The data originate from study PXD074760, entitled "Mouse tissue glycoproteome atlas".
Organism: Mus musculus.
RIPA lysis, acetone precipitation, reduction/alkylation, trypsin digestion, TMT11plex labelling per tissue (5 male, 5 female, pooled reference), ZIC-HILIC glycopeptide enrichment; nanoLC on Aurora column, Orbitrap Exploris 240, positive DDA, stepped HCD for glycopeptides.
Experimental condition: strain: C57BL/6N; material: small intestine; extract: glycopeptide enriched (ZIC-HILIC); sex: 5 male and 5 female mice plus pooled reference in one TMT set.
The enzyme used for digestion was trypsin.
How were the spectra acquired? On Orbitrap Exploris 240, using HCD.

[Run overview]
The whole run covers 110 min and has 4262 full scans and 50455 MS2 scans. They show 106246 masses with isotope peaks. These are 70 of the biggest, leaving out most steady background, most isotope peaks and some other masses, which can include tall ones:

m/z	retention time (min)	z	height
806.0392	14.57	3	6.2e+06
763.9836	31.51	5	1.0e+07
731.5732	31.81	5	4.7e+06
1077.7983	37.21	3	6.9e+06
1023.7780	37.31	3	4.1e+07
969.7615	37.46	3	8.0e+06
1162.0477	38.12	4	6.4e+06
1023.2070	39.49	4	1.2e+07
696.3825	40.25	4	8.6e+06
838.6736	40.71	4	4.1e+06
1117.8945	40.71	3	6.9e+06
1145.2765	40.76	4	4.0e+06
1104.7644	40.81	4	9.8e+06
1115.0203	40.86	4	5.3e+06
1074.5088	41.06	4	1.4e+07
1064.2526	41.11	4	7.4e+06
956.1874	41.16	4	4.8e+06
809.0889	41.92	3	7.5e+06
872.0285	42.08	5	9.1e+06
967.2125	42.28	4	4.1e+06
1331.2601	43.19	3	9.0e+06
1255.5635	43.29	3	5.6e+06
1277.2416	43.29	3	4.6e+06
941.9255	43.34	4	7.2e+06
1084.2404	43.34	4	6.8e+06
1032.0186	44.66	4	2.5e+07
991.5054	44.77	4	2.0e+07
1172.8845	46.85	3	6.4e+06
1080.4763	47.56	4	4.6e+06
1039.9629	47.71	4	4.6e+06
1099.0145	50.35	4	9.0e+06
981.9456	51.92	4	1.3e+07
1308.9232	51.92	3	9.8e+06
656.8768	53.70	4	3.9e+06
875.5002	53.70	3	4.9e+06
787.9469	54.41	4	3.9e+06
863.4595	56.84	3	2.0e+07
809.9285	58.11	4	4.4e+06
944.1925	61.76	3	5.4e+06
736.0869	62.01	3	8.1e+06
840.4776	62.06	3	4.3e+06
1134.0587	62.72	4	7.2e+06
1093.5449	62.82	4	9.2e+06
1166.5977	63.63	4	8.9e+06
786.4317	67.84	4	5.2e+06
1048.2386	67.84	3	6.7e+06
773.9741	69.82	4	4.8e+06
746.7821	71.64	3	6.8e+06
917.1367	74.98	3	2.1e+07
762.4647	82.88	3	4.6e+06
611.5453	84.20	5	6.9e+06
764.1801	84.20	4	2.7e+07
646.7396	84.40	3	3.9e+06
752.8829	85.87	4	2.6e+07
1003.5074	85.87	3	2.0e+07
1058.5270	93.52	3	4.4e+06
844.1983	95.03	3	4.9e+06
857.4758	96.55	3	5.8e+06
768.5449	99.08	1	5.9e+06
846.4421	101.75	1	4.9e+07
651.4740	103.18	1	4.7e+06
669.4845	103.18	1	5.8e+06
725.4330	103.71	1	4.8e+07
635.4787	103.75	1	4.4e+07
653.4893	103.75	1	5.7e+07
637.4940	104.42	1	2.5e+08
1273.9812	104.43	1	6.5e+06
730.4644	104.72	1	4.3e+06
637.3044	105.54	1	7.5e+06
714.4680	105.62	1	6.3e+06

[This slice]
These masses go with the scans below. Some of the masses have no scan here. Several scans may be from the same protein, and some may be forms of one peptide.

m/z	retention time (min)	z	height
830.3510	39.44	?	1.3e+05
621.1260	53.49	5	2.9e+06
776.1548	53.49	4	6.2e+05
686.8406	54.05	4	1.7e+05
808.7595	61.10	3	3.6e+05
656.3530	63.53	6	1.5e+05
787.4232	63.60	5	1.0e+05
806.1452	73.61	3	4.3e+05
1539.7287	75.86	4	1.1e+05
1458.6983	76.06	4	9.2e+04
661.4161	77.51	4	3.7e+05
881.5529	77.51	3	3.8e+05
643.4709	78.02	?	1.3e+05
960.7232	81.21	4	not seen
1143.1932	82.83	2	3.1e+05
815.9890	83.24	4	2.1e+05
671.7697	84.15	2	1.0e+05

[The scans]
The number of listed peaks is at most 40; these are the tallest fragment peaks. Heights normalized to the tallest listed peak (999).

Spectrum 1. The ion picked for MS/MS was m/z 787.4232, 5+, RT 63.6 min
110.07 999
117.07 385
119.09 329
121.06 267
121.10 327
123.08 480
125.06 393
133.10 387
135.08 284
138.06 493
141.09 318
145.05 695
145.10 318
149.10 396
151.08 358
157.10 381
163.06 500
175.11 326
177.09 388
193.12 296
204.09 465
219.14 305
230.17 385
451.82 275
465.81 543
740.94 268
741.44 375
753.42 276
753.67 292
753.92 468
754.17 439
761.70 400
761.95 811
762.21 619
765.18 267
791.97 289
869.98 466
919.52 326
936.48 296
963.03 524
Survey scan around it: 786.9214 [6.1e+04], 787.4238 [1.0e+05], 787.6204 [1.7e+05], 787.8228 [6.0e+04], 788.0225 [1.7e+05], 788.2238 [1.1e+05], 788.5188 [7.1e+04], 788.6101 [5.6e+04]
Identified fragments: [(110.07, "imm(H)"), (963.03, "y13(2+)"), (869.98, "y11(2+)"), (230.17, "cleaved tag"), (741.44, "y9(2+) isotope"), (919.52, "y12(2+)"), (936.48, "b14(2+)"), (740.94, "y9(2+)")]
Suggested sequence: [TMT6plex]-RC[Carbamidomethyl]EAFGWHTIIVDGHSVEELC[Carbamidomethyl]K[TMT6plex]AFGQAK[TMT6plex] (prob. 0.60)

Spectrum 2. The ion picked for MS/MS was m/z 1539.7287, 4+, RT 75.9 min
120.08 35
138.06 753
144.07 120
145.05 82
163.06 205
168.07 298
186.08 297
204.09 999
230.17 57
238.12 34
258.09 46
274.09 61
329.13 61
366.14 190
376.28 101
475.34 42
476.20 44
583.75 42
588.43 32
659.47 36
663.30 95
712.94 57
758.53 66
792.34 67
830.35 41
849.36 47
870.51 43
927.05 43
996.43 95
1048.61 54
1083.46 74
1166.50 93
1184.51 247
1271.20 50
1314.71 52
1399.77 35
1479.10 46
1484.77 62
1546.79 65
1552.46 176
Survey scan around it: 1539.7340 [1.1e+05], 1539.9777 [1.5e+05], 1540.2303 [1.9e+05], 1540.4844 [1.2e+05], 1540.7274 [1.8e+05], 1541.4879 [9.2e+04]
Identified fragments: [(204.09, "ox HexNAc"), (138.06, "ox HexNAc fragment"), (168.07, "ox HexNAc-2H2O"), (186.08, "ox HexNAc-H2O"), (1184.51, "b9"), (366.14, "ox HexHexNAc"), (1552.46, "Y1(3+)"), (144.07, "ox HexNAc fragment"), (376.28, "y1"), (996.43, "b7"), (663.30, "b4"), (1166.50, "b9-H2O"), (1083.46, "b8"), (792.34, "b5"), (758.53, "y5"), (1484.77, "Y0(3+)"), (329.13, "int. PC[Carbamidomethyl]A"), (230.17, "cleaved tag"), (712.94, "y11(2+)"), (1048.61, "y17(2+)"), (849.36, "b6"), (258.09, "int. PC[Carbamidomethyl]"), (476.20, "int. PC[Carbamidomethyl]AF"), (927.05, "y14(2+)"), (870.51, "y13(2+)"), (475.34, "y2"), (659.47, "y4"), (120.08, "imm(F)"), (588.43, "y3")]
Suggested sequence: [TMT6plex]-SC[Carbamidomethyl]ADEGFSTPC[Carbamidomethyl]AFVVAVSGANGSVLWERPVAQDVALVK[TMT6plex], glycosylated (about 1703 Da of glycan, composition uncertain), taking the precursor as the M+1 isotope peak (prob. 0.90)

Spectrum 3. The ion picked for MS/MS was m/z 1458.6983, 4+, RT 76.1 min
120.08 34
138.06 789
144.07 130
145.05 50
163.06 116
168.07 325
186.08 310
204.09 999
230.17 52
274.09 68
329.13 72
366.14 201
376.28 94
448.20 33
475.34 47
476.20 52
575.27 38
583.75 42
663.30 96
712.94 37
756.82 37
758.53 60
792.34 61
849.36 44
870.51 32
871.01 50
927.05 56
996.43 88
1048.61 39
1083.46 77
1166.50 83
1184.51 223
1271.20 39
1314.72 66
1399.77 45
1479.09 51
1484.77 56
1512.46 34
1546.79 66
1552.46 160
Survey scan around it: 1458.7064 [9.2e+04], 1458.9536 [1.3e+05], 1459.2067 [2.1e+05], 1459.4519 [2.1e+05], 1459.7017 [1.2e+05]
Identified fragments: [(204.09, "ox HexNAc"), (138.06, "ox HexNAc fragment"), (168.07, "ox HexNAc-2H2O"), (186.08, "ox HexNAc-H2O"), (1184.51, "b9"), (366.14, "ox HexHexNAc"), (1552.46, "Y1(3+)"), (144.07, "ox HexNAc fragment"), (663.30, "b4"), (376.28, "y1"), (996.43, "b7"), (1166.50, "b9-H2O"), (1083.46, "b8"), (329.13, "int. PC[Carbamidomethyl]A"), (792.34, "b5"), (758.53, "y5"), (927.05, "y14(2+)"), (1484.77, "Y0(3+)"), (230.17, "cleaved tag"), (476.20, "int. PC[Carbamidomethyl]AF"), (871.01, "y13(2+) isotope"), (475.34, "y2"), (849.36, "b6"), (1048.61, "y17(2+)"), (575.27, "int. PC[Carbamidomethyl]AFV"), (712.94, "y11(2+)"), (120.08, "imm(F)"), (870.51, "y13(2+)")]
Suggested sequence: [TMT6plex]-SC[Carbamidomethyl]ADEGFSTPC[Carbamidomethyl]AFVVAVSGANGSVLWERPVAQDVALVK[TMT6plex] plus an N-glycan near 1378 Da; its composition is open, taking the precursor as the M+1 isotope peak (prob. 0.90)

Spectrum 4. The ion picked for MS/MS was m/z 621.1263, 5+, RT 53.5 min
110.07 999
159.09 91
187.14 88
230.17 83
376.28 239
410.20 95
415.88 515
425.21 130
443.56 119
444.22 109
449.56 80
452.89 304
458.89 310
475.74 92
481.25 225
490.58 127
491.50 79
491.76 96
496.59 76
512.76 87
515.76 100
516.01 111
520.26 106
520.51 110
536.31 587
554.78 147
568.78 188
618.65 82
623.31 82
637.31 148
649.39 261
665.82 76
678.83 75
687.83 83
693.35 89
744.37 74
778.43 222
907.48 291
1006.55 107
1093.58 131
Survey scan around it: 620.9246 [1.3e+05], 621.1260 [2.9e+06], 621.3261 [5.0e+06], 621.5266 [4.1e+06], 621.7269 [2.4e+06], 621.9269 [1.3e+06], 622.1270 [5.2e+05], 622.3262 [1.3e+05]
Identified fragments: [(110.07, "imm(H)"), (536.31, "y2"), (458.89, "b9(3+)"), (907.48, "y5"), (649.39, "y3"), (376.28, "y1"), (778.43, "y4"), (568.78, "b7(2+)"), (637.31, "b8(2+)"), (1093.58, "y7"), (425.21, "b8(3+)"), (1006.55, "y6"), (475.74, "b6(2+)"), (159.09, "imm(W)"), (230.17, "cleaved tag"), (687.83, "b9(2+)"), (496.59, "b10(3+)"), (678.83, "b9-H2O(2+)"), (744.37, "b10(2+)")]
Suggested sequence: [TMT6plex]-RC[Carbamidomethyl]EAFGWHTIIVDGHSVEELC[Carbamidomethyl]K[TMT6plex] (prob. 0.99)

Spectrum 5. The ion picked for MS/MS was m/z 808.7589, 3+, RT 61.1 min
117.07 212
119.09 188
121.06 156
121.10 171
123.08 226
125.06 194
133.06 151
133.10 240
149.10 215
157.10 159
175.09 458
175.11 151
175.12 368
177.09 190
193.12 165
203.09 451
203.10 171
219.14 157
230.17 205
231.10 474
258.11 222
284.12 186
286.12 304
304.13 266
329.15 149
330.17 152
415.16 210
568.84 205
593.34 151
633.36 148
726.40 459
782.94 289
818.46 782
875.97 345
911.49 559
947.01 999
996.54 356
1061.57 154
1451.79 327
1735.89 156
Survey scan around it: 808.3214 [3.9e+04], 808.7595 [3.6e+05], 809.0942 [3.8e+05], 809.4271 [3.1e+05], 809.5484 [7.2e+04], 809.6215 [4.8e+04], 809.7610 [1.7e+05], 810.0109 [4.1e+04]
Identified fragments: [(947.01, "y15(2+)"), (818.46, "y12(2+)"), (911.49, "y14(2+)"), (231.10, "int. TE"), (726.40, "y10(2+)"), (175.09, "a2"), (203.09, "b2"), (175.12, "y1"), (996.54, "y16(2+)"), (875.97, "y13(2+)"), (1451.79, "y10"), (286.12, "b3-H2O"), (782.94, "y11(2+)"), (304.13, "b3"), (258.11, "int. AAD"), (415.16, "b4-H2O"), (230.17, "cleaved tag"), (568.84, "y7(2+)"), (203.10, "int. TE-CO"), (330.17, "int. TEV"), (593.34, "y5"), (329.15, "int. AADA"), (633.36, "y8(2+)")]
Suggested sequence: MATEVAADALGEEWK[TMT6plex]GYVVR (prob. 0.99)

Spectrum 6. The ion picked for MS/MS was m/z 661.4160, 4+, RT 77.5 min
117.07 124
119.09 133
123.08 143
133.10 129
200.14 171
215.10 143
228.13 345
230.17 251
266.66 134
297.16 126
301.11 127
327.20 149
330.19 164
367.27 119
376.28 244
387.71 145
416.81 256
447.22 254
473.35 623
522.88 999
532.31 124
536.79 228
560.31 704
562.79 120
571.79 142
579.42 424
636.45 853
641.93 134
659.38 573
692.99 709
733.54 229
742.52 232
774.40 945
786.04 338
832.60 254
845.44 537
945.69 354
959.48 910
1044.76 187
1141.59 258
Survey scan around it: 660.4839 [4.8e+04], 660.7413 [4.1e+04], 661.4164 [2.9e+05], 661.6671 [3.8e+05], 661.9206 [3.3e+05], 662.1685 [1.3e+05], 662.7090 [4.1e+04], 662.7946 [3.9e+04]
Identified fragments: [(522.88, "y5(2+)"), (774.40, "b5"), (959.48, "b7"), (636.45, "y7(2+)"), (692.99, "y8(2+)"), (560.31, "b3"), (473.35, "y4(2+)"), (659.38, "b4"), (845.44, "b6"), (579.42, "y6(2+)"), (945.69, "y4"), (228.13, "int. NL"), (786.04, "y10(2+)"), (1141.59, "b9-H2O"), (416.81, "y3(2+)"), (447.22, "b2"), (832.60, "y3"), (230.17, "cleaved tag"), (376.28, "y1"), (742.52, "y9(2+)"), (733.54, "y2"), (1044.76, "y5"), (200.14, "int. NL-CO"), (327.20, "int. VLN"), (215.10, "int. VD"), (301.11, "int. DAN"), (532.31, "a3"), (367.27, "y2(2+)")]
Suggested sequence: [TMT6plex]-GC[Carbamidomethyl]IVDANLSVLNLVIVK[TMT6plex]K[TMT6plex] (prob. 0.99)

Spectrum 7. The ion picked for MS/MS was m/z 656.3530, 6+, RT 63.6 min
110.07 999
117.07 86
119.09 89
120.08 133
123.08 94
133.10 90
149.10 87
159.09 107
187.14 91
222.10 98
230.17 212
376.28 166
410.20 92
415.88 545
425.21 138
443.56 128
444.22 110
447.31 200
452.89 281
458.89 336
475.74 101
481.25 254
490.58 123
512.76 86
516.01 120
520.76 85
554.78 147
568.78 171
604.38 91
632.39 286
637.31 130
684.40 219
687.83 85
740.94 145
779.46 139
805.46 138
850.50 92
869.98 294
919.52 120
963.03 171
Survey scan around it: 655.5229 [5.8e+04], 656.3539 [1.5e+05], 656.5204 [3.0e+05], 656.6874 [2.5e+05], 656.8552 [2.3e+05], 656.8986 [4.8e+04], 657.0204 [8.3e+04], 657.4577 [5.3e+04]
Relative to scan 4, this peptide measures about 831.48 Da heavier. Shared peaks include scan 4's b6(2+), b7(2+), b8(2+), b8(3+), b9(2+), b9(3+) and y1.
Identified fragments: [(110.07, "imm(H)"), (458.89, "b9(3+)"), (869.98, "y11(2+)"), (632.39, "y4"), (684.40, "y8(2+)"), (230.17, "cleaved tag"), (447.31, "y2"), (568.78, "b7(2+)"), (963.03, "y13(2+)"), (376.28, "y1"), (740.94, "y9(2+)"), (779.46, "y5"), (425.21, "b8(3+)"), (805.46, "y10(2+)"), (120.08, "imm(F)"), (637.31, "b8(2+)"), (919.52, "y12(2+)"), (159.09, "imm(W)"), (475.74, "b6(2+)"), (850.50, "y6"), (604.38, "y7(2+)"), (687.83, "b9(2+)")]
Suggested sequence: [TMT6plex]-RC[Carbamidomethyl]EAFGWHTIIVDGHSVEELC[Carbamidomethyl]K[TMT6plex]AFGQAK[TMT6plex] (prob. 0.99)

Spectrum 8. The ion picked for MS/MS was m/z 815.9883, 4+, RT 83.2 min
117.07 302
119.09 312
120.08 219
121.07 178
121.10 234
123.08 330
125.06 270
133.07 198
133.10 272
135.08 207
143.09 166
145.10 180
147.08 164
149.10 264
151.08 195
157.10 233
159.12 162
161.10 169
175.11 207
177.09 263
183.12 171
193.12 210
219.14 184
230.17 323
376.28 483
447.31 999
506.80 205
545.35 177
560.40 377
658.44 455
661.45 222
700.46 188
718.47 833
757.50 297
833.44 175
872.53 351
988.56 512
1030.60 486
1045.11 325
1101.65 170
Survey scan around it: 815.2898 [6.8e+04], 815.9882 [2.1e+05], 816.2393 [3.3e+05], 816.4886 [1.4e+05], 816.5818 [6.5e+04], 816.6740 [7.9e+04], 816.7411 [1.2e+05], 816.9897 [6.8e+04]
Identified fragments: [(447.31, "y2"), (718.47, "y5"), (988.56, "b15(2+)"), (1030.60, "b8"), (376.28, "y1"), (658.44, "b4"), (560.40, "y3"), (872.53, "b6"), (1045.11, "b16(2+)"), (230.17, "cleaved tag"), (757.50, "b5"), (661.45, "y4"), (700.46, "y5-H2O"), (545.35, "b3"), (1101.65, "b17(2+)")]
Suggested sequence: [TMT6plex]-TLTIVDTGIGMTK[TMT6plex]ADLINNLGTIAK[TMT6plex] (prob. 0.50) or [TMT6plex]-TLTLVDTGIGMTK[TMT6plex]ADLINNLGTIAK[TMT6plex] (prob. 0.50)
These differ only by I and L, which have the same mass.

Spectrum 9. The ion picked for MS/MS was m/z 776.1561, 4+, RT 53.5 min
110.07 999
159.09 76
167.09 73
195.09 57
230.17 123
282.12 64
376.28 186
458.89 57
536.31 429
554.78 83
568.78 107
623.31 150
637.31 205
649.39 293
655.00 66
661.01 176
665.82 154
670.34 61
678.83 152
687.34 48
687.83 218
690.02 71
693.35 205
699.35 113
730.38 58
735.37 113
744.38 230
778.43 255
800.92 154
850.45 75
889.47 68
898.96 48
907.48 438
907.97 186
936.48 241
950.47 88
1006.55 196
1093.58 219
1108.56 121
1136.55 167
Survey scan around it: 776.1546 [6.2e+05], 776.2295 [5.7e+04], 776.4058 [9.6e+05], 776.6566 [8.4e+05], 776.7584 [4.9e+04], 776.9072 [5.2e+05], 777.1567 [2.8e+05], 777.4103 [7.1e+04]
The same neutral mass as scan 4, in a different charge state and at about the same time. The peaks in common include that scan's b10(2+), y1, y2, y3, y4, y5, y6 and y7.
Identified fragments: [(110.07, "imm(H)"), (907.48, "y5"), (536.31, "y2"), (649.39, "y3"), (778.43, "y4"), (936.48, "b14(2+)"), (744.38, "b10(2+)"), (1093.58, "y7"), (687.83, "b9(2+)"), (637.31, "b8(2+)"), (1006.55, "y6"), (907.97, "b13(2+)"), (376.28, "y1"), (1136.55, "b7"), (800.92, "b11(2+)"), (678.83, "b9-H2O(2+)"), (230.17, "cleaved tag"), (1108.56, "a7"), (699.35, "b16(3+)"), (735.37, "b10-H2O(2+)"), (568.78, "b7(2+)"), (950.47, "b6"), (159.09, "imm(W)"), (850.45, "b12(2+)"), (167.09, "int. GH-CO"), (889.47, "y5-H2O"), (282.12, "int. GHS"), (670.34, "b15(3+)"), (195.09, "int. GH"), (458.89, "b9(3+)"), (898.96, "b13-H2O(2+)")]
Suggested sequence: [TMT6plex]-RC[Carbamidomethyl]EAFGWHTIIVDGHSVEELC[Carbamidomethyl]K[TMT6plex] (prob. 0.99)

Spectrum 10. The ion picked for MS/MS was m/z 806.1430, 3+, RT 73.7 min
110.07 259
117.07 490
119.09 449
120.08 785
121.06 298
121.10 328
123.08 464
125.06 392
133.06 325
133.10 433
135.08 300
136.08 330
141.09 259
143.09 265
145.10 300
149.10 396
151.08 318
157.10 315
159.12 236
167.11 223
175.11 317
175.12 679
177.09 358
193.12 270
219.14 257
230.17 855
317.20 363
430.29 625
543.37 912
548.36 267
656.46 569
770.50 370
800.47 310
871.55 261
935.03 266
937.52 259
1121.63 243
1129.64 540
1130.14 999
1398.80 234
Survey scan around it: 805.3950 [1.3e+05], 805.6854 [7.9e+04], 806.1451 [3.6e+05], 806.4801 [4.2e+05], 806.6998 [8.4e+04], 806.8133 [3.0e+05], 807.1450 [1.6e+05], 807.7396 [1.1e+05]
Identified fragments: [(543.37, "b3"), (230.17, "cleaved tag"), (120.08, "imm(F)"), (175.12, "y1"), (430.29, "b2"), (656.46, "b4"), (770.50, "b5"), (317.20, "b1"), (136.08, "imm(Y)"), (800.47, "parent-NH3(3+)"), (548.36, "y4"), (935.03, "b12(2+)"), (871.55, "b6"), (937.52, "y13(2+)"), (1398.80, "y9")]
Suggested sequence: [TMT6plex]-SLIINTFYSNK[TMT6plex]EIFLR (prob. 0.99)

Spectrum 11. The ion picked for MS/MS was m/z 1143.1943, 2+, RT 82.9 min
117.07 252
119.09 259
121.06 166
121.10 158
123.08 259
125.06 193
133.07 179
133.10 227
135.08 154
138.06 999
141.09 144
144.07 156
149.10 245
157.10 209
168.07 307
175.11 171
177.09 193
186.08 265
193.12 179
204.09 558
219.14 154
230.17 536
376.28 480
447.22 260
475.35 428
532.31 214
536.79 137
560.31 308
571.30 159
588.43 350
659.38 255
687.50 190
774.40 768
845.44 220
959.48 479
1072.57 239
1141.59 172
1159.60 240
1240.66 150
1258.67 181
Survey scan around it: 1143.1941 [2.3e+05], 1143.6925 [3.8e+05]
Against scan 6, the neutral mass is about 357.26 Da lighter. Recurring here: scan 6's b2, b3, b4, b5, b6, b7 and y1. Shifted by that mass: scan 6's y3 to 475.35 (y2 here), y4 to 588.43 (y3 here), y5 to 687.50 (y4 here).
Identified fragments: [(774.40, "b5"), (230.17, "cleaved tag"), (376.28, "y1"), (959.48, "b7"), (475.35, "y2"), (588.43, "y3"), (560.31, "b3"), (447.22, "b2"), (659.38, "b4"), (1159.60, "b9"), (1072.57, "b8"), (845.44, "b6"), (532.31, "a3"), (687.50, "y4"), (1258.67, "b10"), (1141.59, "b9-H2O"), (1240.66, "b10-H2O")]
Suggested sequence: [TMT6plex]-GC[Carbamidomethyl]IVDANLSVLNLVIVK[TMT6plex] (prob. 0.99)

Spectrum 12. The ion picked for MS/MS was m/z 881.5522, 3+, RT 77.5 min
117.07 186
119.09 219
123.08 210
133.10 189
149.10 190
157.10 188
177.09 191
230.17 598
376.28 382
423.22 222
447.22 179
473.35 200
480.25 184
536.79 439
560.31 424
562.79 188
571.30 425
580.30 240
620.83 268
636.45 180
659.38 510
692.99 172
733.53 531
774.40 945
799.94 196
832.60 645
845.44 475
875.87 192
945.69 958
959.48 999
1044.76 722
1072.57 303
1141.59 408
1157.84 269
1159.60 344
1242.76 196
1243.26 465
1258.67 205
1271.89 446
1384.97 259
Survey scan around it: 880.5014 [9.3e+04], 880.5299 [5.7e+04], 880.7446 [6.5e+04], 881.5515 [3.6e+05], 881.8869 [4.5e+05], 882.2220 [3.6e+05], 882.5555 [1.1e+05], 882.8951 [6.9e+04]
Same neutral mass as scan 6, in a different charge state and at about the same time. Shared peaks include scan 6's y1, y2, y3, y4, y4(2+), y5, y7(2+) and y8(2+).
Identified fragments: [(959.48, "b7"), (945.69, "y4"), (774.40, "b5"), (1044.76, "y5"), (832.60, "y3"), (230.17, "cleaved tag"), (733.53, "y2"), (659.38, "b4"), (845.44, "b6"), (1271.89, "y7"), (560.31, "b3"), (1141.59, "b9-H2O"), (376.28, "y1"), (1159.60, "b9"), (1072.57, "b8"), (1157.84, "y6"), (1384.97, "y8"), (1258.67, "b10"), (473.35, "y4(2+)"), (875.87, "parent-NH3(3+)"), (636.45, "y7(2+)"), (447.22, "b2"), (692.99, "y8(2+)")]
Suggested sequence: [TMT6plex]-GC[Carbamidomethyl]IVDANLSVLNLVIVK[TMT6plex]K[TMT6plex] (prob. 0.99)

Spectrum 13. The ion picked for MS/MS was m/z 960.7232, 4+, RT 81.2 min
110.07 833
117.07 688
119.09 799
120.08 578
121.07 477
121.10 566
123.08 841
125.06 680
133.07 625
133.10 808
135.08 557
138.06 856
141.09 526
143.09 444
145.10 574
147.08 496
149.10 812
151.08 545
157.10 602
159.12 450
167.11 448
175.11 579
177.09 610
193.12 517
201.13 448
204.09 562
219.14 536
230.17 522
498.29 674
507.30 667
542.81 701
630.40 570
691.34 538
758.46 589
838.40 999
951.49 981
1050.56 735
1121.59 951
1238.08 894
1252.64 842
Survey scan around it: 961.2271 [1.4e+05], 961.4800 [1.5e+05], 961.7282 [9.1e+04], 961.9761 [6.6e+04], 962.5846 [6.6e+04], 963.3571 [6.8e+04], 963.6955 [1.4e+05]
Identified fragments: [(838.40, "y6"), (951.49, "y7"), (1121.59, "y9"), (1238.08, "b23(2+)"), (1252.64, "y10"), (110.07, "imm(H)"), (1050.56, "y8"), (507.30, "int. VLFF"), (758.46, "b5"), (120.08, "imm(F)"), (630.40, "b4"), (691.34, "y5"), (230.17, "cleaved tag")]
Suggested sequence: [TMT6plex]-ISSIQATTAAGSGHPTSC[Carbamidomethyl]C[Carbamidomethyl]SAAEIMAVLFFHTMR (prob. 0.90)

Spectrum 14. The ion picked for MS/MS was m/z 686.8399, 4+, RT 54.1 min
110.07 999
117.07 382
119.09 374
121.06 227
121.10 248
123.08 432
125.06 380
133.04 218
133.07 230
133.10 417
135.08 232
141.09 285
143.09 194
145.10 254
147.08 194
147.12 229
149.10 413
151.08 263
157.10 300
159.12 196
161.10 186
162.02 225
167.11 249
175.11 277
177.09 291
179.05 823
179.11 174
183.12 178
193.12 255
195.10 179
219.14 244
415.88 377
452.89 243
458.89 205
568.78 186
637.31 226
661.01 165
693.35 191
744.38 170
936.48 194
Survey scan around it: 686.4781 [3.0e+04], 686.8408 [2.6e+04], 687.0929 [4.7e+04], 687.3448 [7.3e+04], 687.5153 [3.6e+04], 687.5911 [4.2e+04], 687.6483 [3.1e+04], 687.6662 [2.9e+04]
Against scan 4, the neutral mass is about 357.26 Da lighter. The peaks in common include that scan's b7(2+), b8(2+), b9(3+) and b10(2+). Moved by the same mass: that scan's y2 to 179.05 (y1 here).
Identified fragments: [(110.07, "imm(H)"), (179.05, "y1"), (637.31, "b8(2+)"), (133.04, "imm(C(cam))"), (458.89, "b9(3+)"), (936.48, "b14(2+)"), (568.78, "b7(2+)"), (744.38, "b10(2+)")]
Suggested sequence: [TMT6plex]-RC[Carbamidomethyl]EAFGWHTIIVDGHSVEELC[Carbamidomethyl] (prob. 0.65)

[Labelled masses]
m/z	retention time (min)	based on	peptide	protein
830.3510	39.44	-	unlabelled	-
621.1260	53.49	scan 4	[TMT6plex]-RC[Carbamidomethyl]EAFGWHTIIVDGHSVEELC[Carbamidomethyl]K[TMT6plex]	Tkt
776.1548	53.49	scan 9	[TMT6plex]-RC[Carbamidomethyl]EAFGWHTIIVDGHSVEELC[Carbamidomethyl]K[TMT6plex]	Tkt
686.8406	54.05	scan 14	[TMT6plex]-RC[Carbamidomethyl]EAFGWHTIIVDGHSVEELC[Carbamidomethyl] (uncertain)	Tkt, if the peptide is right
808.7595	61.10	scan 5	MATEVAADALGEEWK[TMT6plex]GYVVR	Rps6
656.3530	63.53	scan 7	[TMT6plex]-RC[Carbamidomethyl]EAFGWHTIIVDGHSVEELC[Carbamidomethyl]K[TMT6plex]AFGQAK[TMT6plex]	Tkt
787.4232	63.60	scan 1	[TMT6plex]-RC[Carbamidomethyl]EAFGWHTIIVDGHSVEELC[Carbamidomethyl]K[TMT6plex]AFGQAK[TMT6plex] (uncertain)	Tkt, if the peptide is right
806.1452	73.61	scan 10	[TMT6plex]-SLIINTFYSNK[TMT6plex]EIFLR	Hsp90ab1 (or a close relative)
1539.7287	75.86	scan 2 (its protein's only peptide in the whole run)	[TMT6plex]-SC[Carbamidomethyl]ADEGFSTPC[Carbamidomethyl]AFVVAVSGANGSVLWERPVAQDVALVK[TMT6plex] plus an N-glycan near 1703 Da; its composition is open, taking the precursor as the M+1 isotope peak	Fam234a (rests on one peptide)
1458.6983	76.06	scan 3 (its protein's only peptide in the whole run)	[TMT6plex]-SC[Carbamidomethyl]ADEGFSTPC[Carbamidomethyl]AFVVAVSGANGSVLWERPVAQDVALVK[TMT6plex], glycosylated (about 1378 Da of glycan, composition uncertain), taking the precursor as the M+1 isotope peak	Fam234a (rests on one peptide)
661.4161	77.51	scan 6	[TMT6plex]-GC[Carbamidomethyl]IVDANLSVLNLVIVK[TMT6plex]K[TMT6plex]	Rps6
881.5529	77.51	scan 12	[TMT6plex]-GC[Carbamidomethyl]IVDANLSVLNLVIVK[TMT6plex]K[TMT6plex]	Rps6
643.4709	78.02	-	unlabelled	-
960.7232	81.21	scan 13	[TMT6plex]-ISSIQATTAAGSGHPTSC[Carbamidomethyl]C[Carbamidomethyl]SAAEIMAVLFFHTMR	Tkt
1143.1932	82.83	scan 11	[TMT6plex]-GC[Carbamidomethyl]IVDANLSVLNLVIVK[TMT6plex]	Rps6
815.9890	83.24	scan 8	[TMT6plex]-TLTIVDTGIGMTK[TMT6plex]ADLINNLGTIAK[TMT6plex] (I or L uncertain)	Hsp90ab1 (or a close relative)
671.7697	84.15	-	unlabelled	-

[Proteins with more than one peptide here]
- Scans 4, 7, 9 and 13: 3 peptides of Transketolase (Tkt, P40142). These scans cover residues 24-57 and 205-232 of its 623 residues. Scans 1 and 14 may belong here too.
- Scans 5, 6, 11 and 12: 3 peptides of Small ribosomal subunit protein eS6 (Rps6, P62754). These scans cover residues 32-51 and 99-116 of its 249 residues.
- Scans 8 and 10: 2 peptides of Heat shock protein HSP 90-beta (Hsp90ab1, P11499). These scans cover residues 26-41 and 83-107 of its 724 residues. Each could also come from a close relative.